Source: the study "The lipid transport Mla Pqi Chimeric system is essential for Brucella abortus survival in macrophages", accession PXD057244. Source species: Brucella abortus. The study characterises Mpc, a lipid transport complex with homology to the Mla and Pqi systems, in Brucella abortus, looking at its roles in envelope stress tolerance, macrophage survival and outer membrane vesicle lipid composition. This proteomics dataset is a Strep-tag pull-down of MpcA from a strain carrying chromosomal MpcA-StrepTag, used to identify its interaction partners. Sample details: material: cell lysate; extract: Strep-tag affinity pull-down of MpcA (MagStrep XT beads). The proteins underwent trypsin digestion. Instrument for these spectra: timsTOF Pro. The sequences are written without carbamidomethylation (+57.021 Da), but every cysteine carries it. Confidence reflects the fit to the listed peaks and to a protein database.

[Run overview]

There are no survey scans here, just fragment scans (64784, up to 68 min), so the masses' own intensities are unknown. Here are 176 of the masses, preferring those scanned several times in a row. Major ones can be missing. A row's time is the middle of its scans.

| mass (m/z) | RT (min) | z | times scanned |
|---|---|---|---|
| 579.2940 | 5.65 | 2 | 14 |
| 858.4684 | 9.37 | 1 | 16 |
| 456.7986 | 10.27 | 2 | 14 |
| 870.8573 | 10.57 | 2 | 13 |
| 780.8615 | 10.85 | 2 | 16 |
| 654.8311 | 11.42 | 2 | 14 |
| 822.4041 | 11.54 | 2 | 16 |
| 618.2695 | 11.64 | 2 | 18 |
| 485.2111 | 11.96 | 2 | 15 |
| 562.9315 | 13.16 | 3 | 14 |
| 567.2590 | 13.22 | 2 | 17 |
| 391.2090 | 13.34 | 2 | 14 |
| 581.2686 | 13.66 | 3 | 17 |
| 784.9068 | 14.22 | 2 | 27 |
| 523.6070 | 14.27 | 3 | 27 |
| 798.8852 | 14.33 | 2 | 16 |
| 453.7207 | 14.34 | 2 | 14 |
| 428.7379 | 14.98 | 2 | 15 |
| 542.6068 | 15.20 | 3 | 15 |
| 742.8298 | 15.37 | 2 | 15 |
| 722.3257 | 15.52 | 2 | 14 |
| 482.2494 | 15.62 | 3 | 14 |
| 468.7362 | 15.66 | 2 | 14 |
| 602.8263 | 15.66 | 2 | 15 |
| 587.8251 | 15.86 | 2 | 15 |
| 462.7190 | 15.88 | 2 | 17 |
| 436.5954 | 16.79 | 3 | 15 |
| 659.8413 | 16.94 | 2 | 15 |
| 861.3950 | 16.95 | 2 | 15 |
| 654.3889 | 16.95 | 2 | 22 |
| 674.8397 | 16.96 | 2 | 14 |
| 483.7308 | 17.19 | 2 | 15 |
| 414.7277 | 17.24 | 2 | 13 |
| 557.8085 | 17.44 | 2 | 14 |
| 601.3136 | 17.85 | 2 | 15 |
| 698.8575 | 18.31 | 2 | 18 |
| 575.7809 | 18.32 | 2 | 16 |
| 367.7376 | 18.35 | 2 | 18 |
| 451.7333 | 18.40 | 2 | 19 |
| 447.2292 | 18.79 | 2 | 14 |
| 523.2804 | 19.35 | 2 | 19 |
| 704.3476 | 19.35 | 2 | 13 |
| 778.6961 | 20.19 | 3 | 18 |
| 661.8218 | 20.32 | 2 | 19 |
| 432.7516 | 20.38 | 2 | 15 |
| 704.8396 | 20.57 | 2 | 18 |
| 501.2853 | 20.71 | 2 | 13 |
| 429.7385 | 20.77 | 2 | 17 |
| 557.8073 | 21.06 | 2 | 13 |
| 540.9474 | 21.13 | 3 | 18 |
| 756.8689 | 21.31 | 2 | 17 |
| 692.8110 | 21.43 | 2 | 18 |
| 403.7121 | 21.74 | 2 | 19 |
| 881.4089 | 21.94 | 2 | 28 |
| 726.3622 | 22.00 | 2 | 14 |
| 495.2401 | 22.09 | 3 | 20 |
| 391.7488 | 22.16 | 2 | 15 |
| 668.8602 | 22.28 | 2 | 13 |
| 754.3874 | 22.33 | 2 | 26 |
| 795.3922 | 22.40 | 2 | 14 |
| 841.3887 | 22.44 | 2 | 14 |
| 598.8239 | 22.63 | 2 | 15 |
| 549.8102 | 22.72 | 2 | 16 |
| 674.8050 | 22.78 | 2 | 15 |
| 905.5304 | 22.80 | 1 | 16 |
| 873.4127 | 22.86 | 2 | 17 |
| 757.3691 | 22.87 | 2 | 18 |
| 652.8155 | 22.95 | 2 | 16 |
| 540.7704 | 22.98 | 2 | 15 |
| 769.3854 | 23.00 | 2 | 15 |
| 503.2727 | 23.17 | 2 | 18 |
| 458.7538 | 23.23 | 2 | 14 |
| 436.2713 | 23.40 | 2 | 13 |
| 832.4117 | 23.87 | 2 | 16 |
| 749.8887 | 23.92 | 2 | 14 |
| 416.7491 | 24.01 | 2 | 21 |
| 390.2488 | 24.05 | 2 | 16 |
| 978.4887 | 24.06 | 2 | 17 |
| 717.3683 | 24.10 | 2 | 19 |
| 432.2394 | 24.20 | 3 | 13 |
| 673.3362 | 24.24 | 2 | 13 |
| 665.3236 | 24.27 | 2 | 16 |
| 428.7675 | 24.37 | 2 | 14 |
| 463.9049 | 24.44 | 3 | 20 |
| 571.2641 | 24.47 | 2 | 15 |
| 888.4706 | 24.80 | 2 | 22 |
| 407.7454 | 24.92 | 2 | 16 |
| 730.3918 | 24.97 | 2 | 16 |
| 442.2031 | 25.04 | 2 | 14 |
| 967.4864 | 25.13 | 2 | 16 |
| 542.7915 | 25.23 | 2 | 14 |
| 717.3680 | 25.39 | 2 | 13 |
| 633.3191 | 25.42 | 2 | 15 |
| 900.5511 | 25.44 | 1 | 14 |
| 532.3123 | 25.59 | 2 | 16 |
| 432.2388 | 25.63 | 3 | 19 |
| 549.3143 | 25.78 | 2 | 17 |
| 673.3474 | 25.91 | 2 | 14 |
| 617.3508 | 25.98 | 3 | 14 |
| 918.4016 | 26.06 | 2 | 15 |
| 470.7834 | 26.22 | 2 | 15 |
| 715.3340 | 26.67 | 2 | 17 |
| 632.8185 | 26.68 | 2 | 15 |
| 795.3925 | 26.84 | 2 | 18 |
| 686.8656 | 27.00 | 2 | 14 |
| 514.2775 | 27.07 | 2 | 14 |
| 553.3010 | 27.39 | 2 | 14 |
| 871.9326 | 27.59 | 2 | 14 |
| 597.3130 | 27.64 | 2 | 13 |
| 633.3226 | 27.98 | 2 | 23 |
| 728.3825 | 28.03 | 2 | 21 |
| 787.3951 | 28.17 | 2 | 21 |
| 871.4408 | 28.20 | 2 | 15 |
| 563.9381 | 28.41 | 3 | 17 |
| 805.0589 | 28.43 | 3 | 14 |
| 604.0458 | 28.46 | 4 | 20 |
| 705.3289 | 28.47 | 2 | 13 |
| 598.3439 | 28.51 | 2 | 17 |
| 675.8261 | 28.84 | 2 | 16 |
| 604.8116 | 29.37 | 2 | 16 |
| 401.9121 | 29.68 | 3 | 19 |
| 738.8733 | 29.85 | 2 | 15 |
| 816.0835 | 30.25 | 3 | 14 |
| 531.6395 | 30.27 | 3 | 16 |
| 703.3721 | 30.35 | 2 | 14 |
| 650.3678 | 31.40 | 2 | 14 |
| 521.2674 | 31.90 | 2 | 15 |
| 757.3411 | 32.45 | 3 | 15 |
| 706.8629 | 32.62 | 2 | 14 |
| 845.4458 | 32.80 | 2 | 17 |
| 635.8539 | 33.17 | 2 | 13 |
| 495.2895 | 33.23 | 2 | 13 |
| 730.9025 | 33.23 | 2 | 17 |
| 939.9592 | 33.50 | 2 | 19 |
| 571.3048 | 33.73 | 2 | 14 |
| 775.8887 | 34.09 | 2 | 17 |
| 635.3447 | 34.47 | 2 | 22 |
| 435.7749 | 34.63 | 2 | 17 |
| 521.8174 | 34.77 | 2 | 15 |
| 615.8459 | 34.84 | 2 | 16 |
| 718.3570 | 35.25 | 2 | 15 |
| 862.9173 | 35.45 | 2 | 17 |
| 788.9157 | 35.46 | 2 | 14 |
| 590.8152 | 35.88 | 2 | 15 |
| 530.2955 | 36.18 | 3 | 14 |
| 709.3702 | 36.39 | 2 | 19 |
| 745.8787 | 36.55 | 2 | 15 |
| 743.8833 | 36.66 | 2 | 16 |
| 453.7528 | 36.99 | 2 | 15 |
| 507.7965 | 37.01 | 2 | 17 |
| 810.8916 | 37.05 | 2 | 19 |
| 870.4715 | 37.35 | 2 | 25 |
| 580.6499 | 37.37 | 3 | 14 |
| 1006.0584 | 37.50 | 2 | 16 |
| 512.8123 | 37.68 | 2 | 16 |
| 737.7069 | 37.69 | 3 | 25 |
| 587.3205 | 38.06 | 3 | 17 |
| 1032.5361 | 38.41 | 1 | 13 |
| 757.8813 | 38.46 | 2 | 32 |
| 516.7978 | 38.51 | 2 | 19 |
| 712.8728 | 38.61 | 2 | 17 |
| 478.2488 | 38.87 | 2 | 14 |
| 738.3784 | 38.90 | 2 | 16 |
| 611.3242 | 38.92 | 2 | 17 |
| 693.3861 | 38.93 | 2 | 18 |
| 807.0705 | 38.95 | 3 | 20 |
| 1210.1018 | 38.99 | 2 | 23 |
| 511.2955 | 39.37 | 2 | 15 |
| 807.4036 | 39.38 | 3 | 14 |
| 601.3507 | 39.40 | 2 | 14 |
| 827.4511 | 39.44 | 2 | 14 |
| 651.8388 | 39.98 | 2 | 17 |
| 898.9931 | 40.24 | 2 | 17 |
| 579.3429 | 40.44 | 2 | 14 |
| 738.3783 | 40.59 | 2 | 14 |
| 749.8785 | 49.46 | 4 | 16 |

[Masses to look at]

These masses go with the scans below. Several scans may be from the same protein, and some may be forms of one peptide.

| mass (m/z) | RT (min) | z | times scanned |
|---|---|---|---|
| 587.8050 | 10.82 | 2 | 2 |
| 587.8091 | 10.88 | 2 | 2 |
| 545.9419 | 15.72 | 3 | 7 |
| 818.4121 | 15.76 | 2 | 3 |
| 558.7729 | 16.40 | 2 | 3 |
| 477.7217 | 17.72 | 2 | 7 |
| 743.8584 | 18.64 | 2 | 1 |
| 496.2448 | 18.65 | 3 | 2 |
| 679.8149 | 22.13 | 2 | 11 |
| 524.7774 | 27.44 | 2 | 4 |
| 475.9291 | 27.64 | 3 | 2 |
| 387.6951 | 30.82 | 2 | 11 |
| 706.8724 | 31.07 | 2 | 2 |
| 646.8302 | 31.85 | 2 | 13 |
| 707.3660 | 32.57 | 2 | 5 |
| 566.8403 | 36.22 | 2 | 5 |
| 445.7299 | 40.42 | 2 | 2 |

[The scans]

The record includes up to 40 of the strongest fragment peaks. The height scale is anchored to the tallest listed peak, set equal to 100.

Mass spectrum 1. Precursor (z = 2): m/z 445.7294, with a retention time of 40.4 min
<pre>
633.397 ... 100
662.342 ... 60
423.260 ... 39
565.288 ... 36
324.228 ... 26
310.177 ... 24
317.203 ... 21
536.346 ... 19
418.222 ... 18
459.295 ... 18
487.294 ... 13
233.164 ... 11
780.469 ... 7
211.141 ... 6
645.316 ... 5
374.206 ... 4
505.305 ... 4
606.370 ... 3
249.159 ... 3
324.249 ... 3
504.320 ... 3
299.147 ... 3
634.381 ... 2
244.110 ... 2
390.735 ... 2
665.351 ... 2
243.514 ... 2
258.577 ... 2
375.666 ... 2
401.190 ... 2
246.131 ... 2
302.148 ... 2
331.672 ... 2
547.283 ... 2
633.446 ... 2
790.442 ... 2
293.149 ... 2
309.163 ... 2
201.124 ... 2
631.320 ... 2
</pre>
Assignment: DLPFGWR
Probability: 90%
Assigned peaks:
201.124: a2
302.148: int PFG
331.672: y5^2
401.190: y3-NH3
418.222: y3
565.288: y4
645.316: y5-NH3
662.342: y5

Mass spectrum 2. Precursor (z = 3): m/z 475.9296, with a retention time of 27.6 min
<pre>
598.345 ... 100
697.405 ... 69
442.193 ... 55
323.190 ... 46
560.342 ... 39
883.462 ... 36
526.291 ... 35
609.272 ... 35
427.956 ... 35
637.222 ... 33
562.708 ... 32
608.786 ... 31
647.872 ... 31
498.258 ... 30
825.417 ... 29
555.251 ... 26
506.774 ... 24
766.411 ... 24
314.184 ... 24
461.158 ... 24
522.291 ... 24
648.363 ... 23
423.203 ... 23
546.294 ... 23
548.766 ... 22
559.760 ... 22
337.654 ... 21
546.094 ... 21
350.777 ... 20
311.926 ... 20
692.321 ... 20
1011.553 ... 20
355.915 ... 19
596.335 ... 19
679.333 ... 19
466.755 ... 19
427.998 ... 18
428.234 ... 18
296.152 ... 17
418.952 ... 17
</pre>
Assignment: MVALQWHGDLKK
Probability: 90%
Assigned peaks:
560.342: y5
598.345: y10^2
647.872: y11^2
697.405: y6
883.462: y7
1011.553: y8

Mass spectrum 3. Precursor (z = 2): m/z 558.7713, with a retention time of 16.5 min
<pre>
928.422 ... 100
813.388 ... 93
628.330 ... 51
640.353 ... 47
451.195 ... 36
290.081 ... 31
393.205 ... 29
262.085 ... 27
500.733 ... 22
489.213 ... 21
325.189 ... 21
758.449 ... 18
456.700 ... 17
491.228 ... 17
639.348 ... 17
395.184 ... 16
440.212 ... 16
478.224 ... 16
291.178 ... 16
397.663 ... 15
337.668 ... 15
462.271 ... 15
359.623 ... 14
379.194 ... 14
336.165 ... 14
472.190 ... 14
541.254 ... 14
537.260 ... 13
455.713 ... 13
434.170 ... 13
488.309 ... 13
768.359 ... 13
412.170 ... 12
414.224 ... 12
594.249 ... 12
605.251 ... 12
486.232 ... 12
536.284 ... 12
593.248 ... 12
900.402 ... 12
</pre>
Assignment: CEAKPQVDAV
Probability: 90%
Assigned peaks:
262.085: a2
290.081: b2
325.189: int PQV
440.212: int PQVD
455.713: b8-H2O^2
472.190: b4-NH3
489.213: b4
491.228: b9-H2O^2
628.330: y6
813.388: b7
928.422: b8

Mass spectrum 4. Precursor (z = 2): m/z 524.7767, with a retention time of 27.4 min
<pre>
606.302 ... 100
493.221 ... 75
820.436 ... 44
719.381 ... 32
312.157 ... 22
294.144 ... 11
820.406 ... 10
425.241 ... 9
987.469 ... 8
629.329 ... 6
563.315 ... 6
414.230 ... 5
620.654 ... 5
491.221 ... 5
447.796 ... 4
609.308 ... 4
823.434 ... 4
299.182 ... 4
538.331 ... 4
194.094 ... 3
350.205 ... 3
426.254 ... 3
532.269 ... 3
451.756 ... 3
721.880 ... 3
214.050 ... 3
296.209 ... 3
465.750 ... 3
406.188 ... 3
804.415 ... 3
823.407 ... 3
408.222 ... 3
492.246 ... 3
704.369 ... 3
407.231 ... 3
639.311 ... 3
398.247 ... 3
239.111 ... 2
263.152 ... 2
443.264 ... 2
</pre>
Assignment: EVTLLSACR
Probability: 99%
Assigned peaks:
312.157: b3-H2O
406.188: y3
425.241: b4-H2O
493.221: y4
538.331: b5-H2O
606.302: y5
719.381: y6
820.436: y7

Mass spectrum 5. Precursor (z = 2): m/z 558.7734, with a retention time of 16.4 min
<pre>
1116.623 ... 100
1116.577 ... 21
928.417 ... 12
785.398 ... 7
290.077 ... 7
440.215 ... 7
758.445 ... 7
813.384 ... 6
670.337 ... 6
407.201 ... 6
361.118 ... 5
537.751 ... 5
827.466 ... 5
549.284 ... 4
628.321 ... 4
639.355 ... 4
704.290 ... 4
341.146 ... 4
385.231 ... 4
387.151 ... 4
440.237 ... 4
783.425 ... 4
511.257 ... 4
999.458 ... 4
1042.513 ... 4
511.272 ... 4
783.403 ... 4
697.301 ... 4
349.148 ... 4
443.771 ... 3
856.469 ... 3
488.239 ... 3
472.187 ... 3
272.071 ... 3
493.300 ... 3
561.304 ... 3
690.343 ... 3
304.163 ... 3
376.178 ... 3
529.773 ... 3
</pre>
Same precursor as scan 3 and at about the same time. Recurring here: that scan's b2, b7, b8 and y6.
Assignment: CEAKPQVDAV
Probability: 99%
Assigned peaks:
272.071: b2-H2O
290.077: b2
349.148: b6-NH3^2
361.118: b3
407.201: b7^2
440.215: int PQVD
472.187: b4-NH3
628.321: y6
697.301: b6-NH3
785.398: a7
813.384: b7
827.466: y8
928.417: b8
999.458: b9

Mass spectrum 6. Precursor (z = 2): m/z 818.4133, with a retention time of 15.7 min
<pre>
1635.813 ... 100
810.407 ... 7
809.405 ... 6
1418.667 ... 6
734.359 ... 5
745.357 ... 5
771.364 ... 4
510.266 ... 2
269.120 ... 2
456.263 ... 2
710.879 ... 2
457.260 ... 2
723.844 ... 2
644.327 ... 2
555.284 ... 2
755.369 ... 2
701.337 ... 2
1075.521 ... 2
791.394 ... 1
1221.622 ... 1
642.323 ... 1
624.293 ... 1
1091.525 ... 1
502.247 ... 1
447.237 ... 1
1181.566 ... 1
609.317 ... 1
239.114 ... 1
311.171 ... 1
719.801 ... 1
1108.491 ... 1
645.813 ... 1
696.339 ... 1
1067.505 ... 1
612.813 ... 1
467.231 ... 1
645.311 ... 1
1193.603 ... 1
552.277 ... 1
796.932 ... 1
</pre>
Assignment: GGQATLSHLEADHTAK
Probability: 90%
Assigned peaks:
456.263: y4
502.247: y9-H2O^2
510.266: b6-H2O
642.323: y6
734.359: b8-H2O
745.357: b15^2
771.364: y7
809.405: parent-H2O^2
1091.525: y10-NH3
1221.622: y11
1418.667: b14
1635.813: parent

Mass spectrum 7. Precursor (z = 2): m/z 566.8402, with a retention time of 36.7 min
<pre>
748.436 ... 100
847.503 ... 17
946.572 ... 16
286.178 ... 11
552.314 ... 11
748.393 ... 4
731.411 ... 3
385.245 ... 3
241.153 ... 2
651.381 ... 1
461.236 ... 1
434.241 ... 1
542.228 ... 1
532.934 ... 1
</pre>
Assignment: SVVVPVTYIR
Probability: 99%
Assigned peaks:
286.178: b3
385.245: b4
434.241: y3-NH3
461.236: int PVTY
552.314: y4
651.381: y5
731.411: y6-NH3
748.436: y6
847.503: y7
946.572: y8

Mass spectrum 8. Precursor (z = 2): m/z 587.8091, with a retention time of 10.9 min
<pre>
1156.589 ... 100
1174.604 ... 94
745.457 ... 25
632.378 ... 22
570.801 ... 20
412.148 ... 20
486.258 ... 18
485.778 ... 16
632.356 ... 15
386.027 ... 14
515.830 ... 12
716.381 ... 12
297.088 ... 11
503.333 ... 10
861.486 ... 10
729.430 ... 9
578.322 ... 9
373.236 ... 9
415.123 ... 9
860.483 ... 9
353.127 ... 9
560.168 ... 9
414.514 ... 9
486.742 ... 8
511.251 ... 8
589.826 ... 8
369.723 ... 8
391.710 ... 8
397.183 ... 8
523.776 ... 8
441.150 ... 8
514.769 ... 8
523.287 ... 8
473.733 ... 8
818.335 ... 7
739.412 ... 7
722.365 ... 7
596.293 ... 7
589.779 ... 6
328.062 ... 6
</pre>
Assignment: EGQDIETVRK
Probability: 99%
Assigned peaks:
373.236: y6^2
412.148: b4-H2O
485.778: y8-H2O^2
486.258: y8-NH3^2
503.333: y4
514.769: y9-NH3^2
523.287: y9^2
632.378: y5
745.457: y6
860.483: y7
1174.604: parent

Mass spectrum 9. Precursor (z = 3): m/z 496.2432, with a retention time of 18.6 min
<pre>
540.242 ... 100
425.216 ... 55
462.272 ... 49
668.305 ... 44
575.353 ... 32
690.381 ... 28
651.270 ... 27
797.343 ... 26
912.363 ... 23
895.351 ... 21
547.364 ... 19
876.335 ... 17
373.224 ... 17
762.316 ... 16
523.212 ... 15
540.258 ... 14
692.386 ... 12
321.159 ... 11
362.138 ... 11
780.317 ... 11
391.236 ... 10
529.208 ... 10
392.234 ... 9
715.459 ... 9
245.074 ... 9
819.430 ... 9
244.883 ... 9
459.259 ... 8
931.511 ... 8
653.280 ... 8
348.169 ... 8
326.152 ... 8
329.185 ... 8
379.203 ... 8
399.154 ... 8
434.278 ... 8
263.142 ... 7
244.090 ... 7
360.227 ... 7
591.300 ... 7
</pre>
Assignment: KYVAIDEQDSYR
Probability: 99%
Assigned peaks:
321.159: y2-NH3
373.224: b3-H2O
391.236: b3
425.216: y3
434.278: a4
462.272: b4
523.212: y4-NH3
540.242: y4
547.364: a5
575.353: b5
651.270: y5-NH3
668.305: y5
690.381: b6
780.317: y6-NH3
797.343: y6
819.430: b7
895.351: y7-NH3
912.363: y7

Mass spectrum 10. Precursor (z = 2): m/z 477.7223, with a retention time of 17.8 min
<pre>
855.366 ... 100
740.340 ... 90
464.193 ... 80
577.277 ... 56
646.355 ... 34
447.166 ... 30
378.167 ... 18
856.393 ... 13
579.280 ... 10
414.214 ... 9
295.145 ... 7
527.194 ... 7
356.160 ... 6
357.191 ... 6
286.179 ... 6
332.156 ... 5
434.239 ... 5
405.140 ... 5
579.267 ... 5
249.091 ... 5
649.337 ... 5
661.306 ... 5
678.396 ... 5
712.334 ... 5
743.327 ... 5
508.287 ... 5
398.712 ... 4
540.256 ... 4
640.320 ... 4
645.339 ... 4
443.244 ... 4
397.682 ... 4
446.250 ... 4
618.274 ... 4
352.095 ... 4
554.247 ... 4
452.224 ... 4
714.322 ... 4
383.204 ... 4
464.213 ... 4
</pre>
Assignment: VDYICER
Probability: 99%
Assigned peaks:
378.167: b3
447.166: y3-NH3
464.193: y3
577.277: y4
740.340: y5
855.366: y6

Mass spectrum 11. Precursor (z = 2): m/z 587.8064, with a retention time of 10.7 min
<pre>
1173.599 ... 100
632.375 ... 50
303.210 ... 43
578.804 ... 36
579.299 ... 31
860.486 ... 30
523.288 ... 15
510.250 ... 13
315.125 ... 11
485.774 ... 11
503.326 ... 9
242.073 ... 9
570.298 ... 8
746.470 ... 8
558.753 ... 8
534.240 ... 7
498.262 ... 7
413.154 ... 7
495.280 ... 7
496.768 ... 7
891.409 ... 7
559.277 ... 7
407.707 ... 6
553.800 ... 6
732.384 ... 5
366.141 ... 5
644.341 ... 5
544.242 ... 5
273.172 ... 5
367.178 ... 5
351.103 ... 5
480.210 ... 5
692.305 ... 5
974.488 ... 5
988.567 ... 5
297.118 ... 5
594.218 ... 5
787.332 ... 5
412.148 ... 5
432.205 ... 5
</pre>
The same precursor as scan 8 and at about the same time. Recurring here: scan 8's y4, y5, y7 and y9^2.
Assignment: EGQDIETVRK
Probability: 99%
Assigned peaks:
297.118: b3-H2O
303.210: y2
315.125: b3
412.148: b4-H2O
485.774: y8-H2O^2
503.326: y4
523.288: y9^2
578.804: parent-H2O^2
579.299: parent-NH3^2
632.375: y5
860.486: y7

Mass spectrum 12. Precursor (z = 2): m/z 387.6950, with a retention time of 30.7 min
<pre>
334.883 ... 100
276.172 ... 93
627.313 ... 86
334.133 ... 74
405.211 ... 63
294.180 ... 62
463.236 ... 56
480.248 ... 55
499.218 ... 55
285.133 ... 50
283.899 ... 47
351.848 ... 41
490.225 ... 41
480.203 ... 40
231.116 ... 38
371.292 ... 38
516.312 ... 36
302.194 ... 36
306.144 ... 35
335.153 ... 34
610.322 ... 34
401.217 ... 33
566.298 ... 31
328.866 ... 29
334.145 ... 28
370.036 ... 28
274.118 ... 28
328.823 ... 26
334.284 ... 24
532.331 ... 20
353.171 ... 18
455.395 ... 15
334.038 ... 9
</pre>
Assignment: not identified

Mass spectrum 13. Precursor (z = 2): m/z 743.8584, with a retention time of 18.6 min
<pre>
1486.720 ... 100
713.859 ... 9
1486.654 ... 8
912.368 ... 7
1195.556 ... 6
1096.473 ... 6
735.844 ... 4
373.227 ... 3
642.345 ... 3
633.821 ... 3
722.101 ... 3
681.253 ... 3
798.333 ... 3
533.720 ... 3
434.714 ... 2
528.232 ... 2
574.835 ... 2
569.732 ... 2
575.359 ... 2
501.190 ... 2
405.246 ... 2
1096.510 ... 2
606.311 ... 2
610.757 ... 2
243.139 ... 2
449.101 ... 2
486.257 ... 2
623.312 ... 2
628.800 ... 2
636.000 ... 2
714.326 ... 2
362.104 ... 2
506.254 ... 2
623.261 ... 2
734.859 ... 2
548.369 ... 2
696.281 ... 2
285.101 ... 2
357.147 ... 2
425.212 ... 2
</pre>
Same neutral mass as scan 9, at another charge and at about the same time. Shared peaks include that scan's b5, y3 and y7.
Assignment: KYVAIDEQDSYR
Probability: 90%
Assigned peaks:
373.227: b3-H2O
425.212: y3
575.359: b5
734.859: parent-H2O^2
912.368: y7
1096.473: y9
1195.556: y10
1486.720: parent

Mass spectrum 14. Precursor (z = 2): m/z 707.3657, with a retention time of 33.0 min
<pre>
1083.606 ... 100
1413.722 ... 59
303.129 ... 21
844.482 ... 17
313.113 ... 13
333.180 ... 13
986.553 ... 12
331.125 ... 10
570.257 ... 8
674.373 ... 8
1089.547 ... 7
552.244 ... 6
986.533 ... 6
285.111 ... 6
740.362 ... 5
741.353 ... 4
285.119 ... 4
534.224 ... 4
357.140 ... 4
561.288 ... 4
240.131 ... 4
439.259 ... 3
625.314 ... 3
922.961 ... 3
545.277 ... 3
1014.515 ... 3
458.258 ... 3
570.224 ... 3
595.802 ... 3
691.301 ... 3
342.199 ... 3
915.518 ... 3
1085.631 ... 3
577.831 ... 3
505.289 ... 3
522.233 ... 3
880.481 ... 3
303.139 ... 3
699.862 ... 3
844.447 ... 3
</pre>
Assignment: SN(+0.98)GAPAAAVLEVEGK
Probability: 95%
Assigned peaks:
303.129: a4
313.113: b4-H2O
331.125: b4
333.180: y3
458.258: y9^2
552.244: b7-H2O
561.288: y5
570.257: b7
577.831: y12^2
674.373: y6
740.362: b9
844.482: y8
915.518: y9
986.553: y10
1083.606: y11
1413.722: parent

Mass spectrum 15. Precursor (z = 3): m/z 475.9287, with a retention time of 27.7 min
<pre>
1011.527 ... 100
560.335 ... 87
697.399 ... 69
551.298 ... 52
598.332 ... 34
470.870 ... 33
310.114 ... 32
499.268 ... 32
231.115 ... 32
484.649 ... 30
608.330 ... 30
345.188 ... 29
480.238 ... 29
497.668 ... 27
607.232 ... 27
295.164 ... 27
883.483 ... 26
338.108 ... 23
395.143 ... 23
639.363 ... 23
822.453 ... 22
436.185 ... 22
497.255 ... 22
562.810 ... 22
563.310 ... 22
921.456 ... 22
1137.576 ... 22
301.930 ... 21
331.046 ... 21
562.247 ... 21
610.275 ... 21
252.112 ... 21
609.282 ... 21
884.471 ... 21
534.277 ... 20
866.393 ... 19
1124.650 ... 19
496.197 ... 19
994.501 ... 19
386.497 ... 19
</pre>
The same precursor as scan 2 and at about the same time. Shared peaks include scan 2's y5, y6 and y10^2.
Assignment: MVALQWHGDLKK
Probability: 99%
Assigned peaks:
231.115: b2
310.114: int HGD
497.255: y8-H2O^2
499.268: int ALQW
560.335: y5
562.810: y9^2
563.310: y9^2 13C
598.332: y10^2
639.363: y11-NH3^2
697.399: y6
883.483: y7
994.501: y8-NH3
1011.527: y8

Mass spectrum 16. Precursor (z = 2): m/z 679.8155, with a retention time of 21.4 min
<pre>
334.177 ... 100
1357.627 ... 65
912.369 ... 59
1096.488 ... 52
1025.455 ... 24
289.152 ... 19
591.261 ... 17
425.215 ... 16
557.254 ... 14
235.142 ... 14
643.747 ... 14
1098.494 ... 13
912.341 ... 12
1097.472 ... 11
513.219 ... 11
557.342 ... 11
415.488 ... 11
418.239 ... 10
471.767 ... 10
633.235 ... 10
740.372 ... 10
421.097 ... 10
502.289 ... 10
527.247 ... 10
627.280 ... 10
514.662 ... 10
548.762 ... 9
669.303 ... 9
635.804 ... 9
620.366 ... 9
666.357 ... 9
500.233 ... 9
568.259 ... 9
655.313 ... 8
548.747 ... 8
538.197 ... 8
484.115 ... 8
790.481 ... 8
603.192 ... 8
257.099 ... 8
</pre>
Compared with scan 13, the neutral mass is about 128.09 Da lighter. Shared peaks include scan 13's y3, y7 and y9.
Assignment: YVAIDEQDSYR
Probability: 90%
Assigned peaks:
235.142: a2
334.177: b3
425.215: y3
548.747: y9^2
912.369: y7
1025.455: y8
1096.488: y9

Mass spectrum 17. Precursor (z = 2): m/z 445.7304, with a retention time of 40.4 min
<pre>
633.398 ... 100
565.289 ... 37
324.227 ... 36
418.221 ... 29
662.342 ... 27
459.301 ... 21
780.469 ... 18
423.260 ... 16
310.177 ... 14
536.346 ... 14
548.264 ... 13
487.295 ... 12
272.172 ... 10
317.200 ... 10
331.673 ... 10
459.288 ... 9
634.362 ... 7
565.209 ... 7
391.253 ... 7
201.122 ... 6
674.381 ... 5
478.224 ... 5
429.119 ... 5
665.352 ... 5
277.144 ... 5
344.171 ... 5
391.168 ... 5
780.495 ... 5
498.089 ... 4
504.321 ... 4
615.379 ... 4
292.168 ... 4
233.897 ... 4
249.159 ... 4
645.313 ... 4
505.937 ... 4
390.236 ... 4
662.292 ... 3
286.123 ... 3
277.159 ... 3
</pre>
The same precursor as scan 1 and at about the same time. Shared peaks include that scan's y3, y4, y5 and y5^2.
Assignment: DLPFGWR
Probability: 90%
Assigned peaks:
201.122: a2
331.673: y5^2
344.171: y2-NH3
418.221: y3
548.264: y4-NH3
565.289: y4
645.313: y5-NH3
662.342: y5

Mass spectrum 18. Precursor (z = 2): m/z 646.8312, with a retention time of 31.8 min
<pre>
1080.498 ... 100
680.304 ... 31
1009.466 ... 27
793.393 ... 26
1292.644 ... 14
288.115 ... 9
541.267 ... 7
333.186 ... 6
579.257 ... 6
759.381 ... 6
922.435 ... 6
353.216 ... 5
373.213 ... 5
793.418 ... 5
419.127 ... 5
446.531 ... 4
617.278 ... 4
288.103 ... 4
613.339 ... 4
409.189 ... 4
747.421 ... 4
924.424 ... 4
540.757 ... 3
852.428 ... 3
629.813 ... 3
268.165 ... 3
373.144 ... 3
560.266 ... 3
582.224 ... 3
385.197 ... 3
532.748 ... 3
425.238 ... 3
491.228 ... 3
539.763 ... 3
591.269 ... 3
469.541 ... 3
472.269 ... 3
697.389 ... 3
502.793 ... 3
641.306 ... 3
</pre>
Assignment: LVASEITDMASR
Probability: 99%
Assigned peaks:
333.186: y3
353.216: b4-H2O
540.757: y10^2
579.257: y5
680.304: y6
793.393: y7
922.435: y8
1009.466: y9
1080.498: y10

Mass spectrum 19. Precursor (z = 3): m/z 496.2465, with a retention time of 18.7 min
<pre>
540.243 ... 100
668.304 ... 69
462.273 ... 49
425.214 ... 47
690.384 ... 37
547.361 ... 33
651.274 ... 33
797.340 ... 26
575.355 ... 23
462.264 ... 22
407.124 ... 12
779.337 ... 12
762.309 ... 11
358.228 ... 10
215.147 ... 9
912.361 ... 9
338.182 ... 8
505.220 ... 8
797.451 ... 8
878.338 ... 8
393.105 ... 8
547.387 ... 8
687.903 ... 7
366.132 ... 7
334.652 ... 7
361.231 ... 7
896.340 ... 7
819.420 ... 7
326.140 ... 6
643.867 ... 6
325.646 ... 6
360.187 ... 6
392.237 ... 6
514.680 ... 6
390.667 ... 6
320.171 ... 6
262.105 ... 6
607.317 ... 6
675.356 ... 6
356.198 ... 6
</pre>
Same precursor as scan 9 and at about the same time. Shared peaks include scan 9's b5, b6, b7, y3, y4, y5, y6 and y7.
Assignment: KYVAIDEQDSYR
Probability: 99%
Assigned peaks:
320.171: y2-H2O
325.646: y5-H2O^2
326.140: y5-NH3^2
334.652: y5^2
338.182: y2
366.132: int DSY
390.667: y6-NH3^2
425.214: y3
462.273: b4
540.243: y4
547.361: a5
575.355: b5
651.274: y5-NH3
668.304: y5
690.384: b6
779.337: y6-H2O
797.340: y6
819.420: b7
912.361: y7

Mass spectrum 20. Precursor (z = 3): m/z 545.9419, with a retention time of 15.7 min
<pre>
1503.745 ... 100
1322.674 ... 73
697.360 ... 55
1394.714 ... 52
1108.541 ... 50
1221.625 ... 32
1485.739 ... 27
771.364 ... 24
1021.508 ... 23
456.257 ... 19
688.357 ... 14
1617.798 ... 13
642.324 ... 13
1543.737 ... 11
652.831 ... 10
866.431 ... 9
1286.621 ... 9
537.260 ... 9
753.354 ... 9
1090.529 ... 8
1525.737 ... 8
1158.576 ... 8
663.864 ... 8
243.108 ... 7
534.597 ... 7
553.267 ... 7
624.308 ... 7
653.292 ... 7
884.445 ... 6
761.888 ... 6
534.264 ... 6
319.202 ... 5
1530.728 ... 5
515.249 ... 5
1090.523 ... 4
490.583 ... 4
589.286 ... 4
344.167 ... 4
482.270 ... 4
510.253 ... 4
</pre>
The same neutral mass as scan 6, in a different charge state and at about the same time. The peaks in common include scan 6's y4, y6, y7 and y11.
Assignment: GGQATLSHLEADHTAK
Probability: 99%
Assigned peaks:
243.108: b3
319.202: y3
456.257: y4
624.308: y6-H2O
642.324: y6
652.831: y12-H2O^2
688.357: y13-H2O^2
697.360: y13^2
753.354: y7-H2O
771.364: y7
866.431: y8-H2O
884.445: y8
1021.508: y9
1090.529: y10-H2O
1108.541: y10
1221.625: y11
1322.674: y12
1503.745: y14-H2O

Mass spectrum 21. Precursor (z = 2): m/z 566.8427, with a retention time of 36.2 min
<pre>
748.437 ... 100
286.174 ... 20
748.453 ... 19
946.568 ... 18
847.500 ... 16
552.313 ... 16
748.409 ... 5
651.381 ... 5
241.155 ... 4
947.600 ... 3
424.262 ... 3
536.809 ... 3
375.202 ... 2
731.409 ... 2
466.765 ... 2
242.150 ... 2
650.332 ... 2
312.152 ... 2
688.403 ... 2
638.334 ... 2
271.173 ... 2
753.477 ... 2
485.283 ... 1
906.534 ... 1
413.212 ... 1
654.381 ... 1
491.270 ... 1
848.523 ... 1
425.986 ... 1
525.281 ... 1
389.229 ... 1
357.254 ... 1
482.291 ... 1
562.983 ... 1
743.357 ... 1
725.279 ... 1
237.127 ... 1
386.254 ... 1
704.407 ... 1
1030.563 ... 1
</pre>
Same precursor as scan 7 and at about the same time. Recurring here: that scan's b3, y4, y5, y6, y7 and y8.
Assignment: SVVVPVTYIR
Probability: 99%
Assigned peaks:
271.173: y2-NH3
286.174: b3
424.262: y7^2
482.291: b5
552.313: y4
651.381: y5
731.409: y6-NH3
748.437: y6
847.500: y7
946.568: y8

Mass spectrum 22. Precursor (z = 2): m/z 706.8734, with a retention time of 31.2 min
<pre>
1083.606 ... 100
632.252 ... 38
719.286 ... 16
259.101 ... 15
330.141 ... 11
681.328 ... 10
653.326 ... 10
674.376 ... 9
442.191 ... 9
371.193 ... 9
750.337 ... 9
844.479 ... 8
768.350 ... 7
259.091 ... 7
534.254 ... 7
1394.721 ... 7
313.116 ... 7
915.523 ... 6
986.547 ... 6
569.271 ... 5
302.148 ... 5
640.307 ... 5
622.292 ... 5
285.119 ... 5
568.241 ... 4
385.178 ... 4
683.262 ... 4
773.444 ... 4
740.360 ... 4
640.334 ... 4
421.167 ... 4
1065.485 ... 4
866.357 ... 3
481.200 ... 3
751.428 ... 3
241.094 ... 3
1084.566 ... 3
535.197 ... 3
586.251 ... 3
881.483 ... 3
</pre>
Against scan 14, this peptide measures about 0.98 Da lighter. The peaks in common include scan 14's y6, y8, y9, y10 and y11. Moved by the same mass: scan 14's b4 to 330.141, b7 to 569.271.
Assignment: SNGAPAAAVLEVEGK
Probability: 99%
Assigned peaks:
241.094: b3-H2O
259.101: b3
302.148: a4
313.116: b4-NH3
330.141: b4
481.200: b6-NH3
569.271: b7
622.292: b8-H2O
640.307: b8
674.376: y6
773.444: y7
844.479: y8
915.523: y9
986.547: y10
1083.606: y11

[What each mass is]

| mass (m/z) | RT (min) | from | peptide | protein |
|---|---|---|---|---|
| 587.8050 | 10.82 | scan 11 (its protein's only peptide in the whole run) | EGQDIETVRK | Stress-response A/B barrel domain-containing protein (Q57FJ3) (rests on one peptide) |
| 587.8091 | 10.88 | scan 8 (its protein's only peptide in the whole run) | EGQDIETVRK | Stress-response A/B barrel domain-containing protein (Q57FJ3) (rests on one peptide) |
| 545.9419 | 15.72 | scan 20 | GGQATLSHLEADHTAK | C-type lysozyme inhibitor domain-containing protein (Q57FR6) |
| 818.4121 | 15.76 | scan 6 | GGQATLSHLEADHTAK | C-type lysozyme inhibitor domain-containing protein (Q57FR6) |
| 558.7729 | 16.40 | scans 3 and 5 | CEAKPQVDAV | Conserved domain protein (Q57EZ1) |
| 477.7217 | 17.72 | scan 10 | VDYICER | C-type lysozyme inhibitor domain-containing protein (Q57FR6) |
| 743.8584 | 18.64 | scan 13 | KYVAIDEQDSYR | C-type lysozyme inhibitor domain-containing protein (Q57FR6) |
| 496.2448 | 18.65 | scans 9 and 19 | KYVAIDEQDSYR | C-type lysozyme inhibitor domain-containing protein (Q57FR6) |
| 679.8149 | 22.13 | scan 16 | YVAIDEQDSYR | C-type lysozyme inhibitor domain-containing protein (Q57FR6) |
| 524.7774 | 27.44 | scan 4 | EVTLLSACR | C-type lysozyme inhibitor domain-containing protein (Q57FR6) |
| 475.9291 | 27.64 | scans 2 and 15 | MVALQWHGDLKK | C-type lysozyme inhibitor domain-containing protein (Q57FR6) |
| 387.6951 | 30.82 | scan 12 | unlabelled | - |
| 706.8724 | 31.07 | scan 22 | SNGAPAAAVLEVEGK | C-type lysozyme inhibitor domain-containing protein (Q57FR6) |
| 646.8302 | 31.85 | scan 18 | LVASEITDMASR | Conserved domain protein (Q57EZ1) |
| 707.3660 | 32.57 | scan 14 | SN(+0.98)GAPAAAVLEVEGK | C-type lysozyme inhibitor domain-containing protein (Q57FR6) |
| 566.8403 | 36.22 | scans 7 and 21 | SVVVPVTYIR | C-type lysozyme inhibitor domain-containing protein (Q57FR6) |
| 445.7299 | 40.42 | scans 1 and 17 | DLPFGWR | Conserved domain protein (Q57EZ1) |

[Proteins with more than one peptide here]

- Scans 1, 3, 5, 17 and 18: 3 peptides of Conserved domain protein (BruAb1_0396, Q57EZ1). These scans cover residues 229-240, 302-308 and 338-347 of its 347 residues.
- Scans 2, 4, 6, 7, 9, 10, 13, 14, 15, 16, 19, 20, 21 and 22: 8 peptides of C-type lysozyme inhibitor domain-containing protein (BruAb1_0102, Q57FR6). These scans cover residues 145-199 and 204-228 of its 234 residues.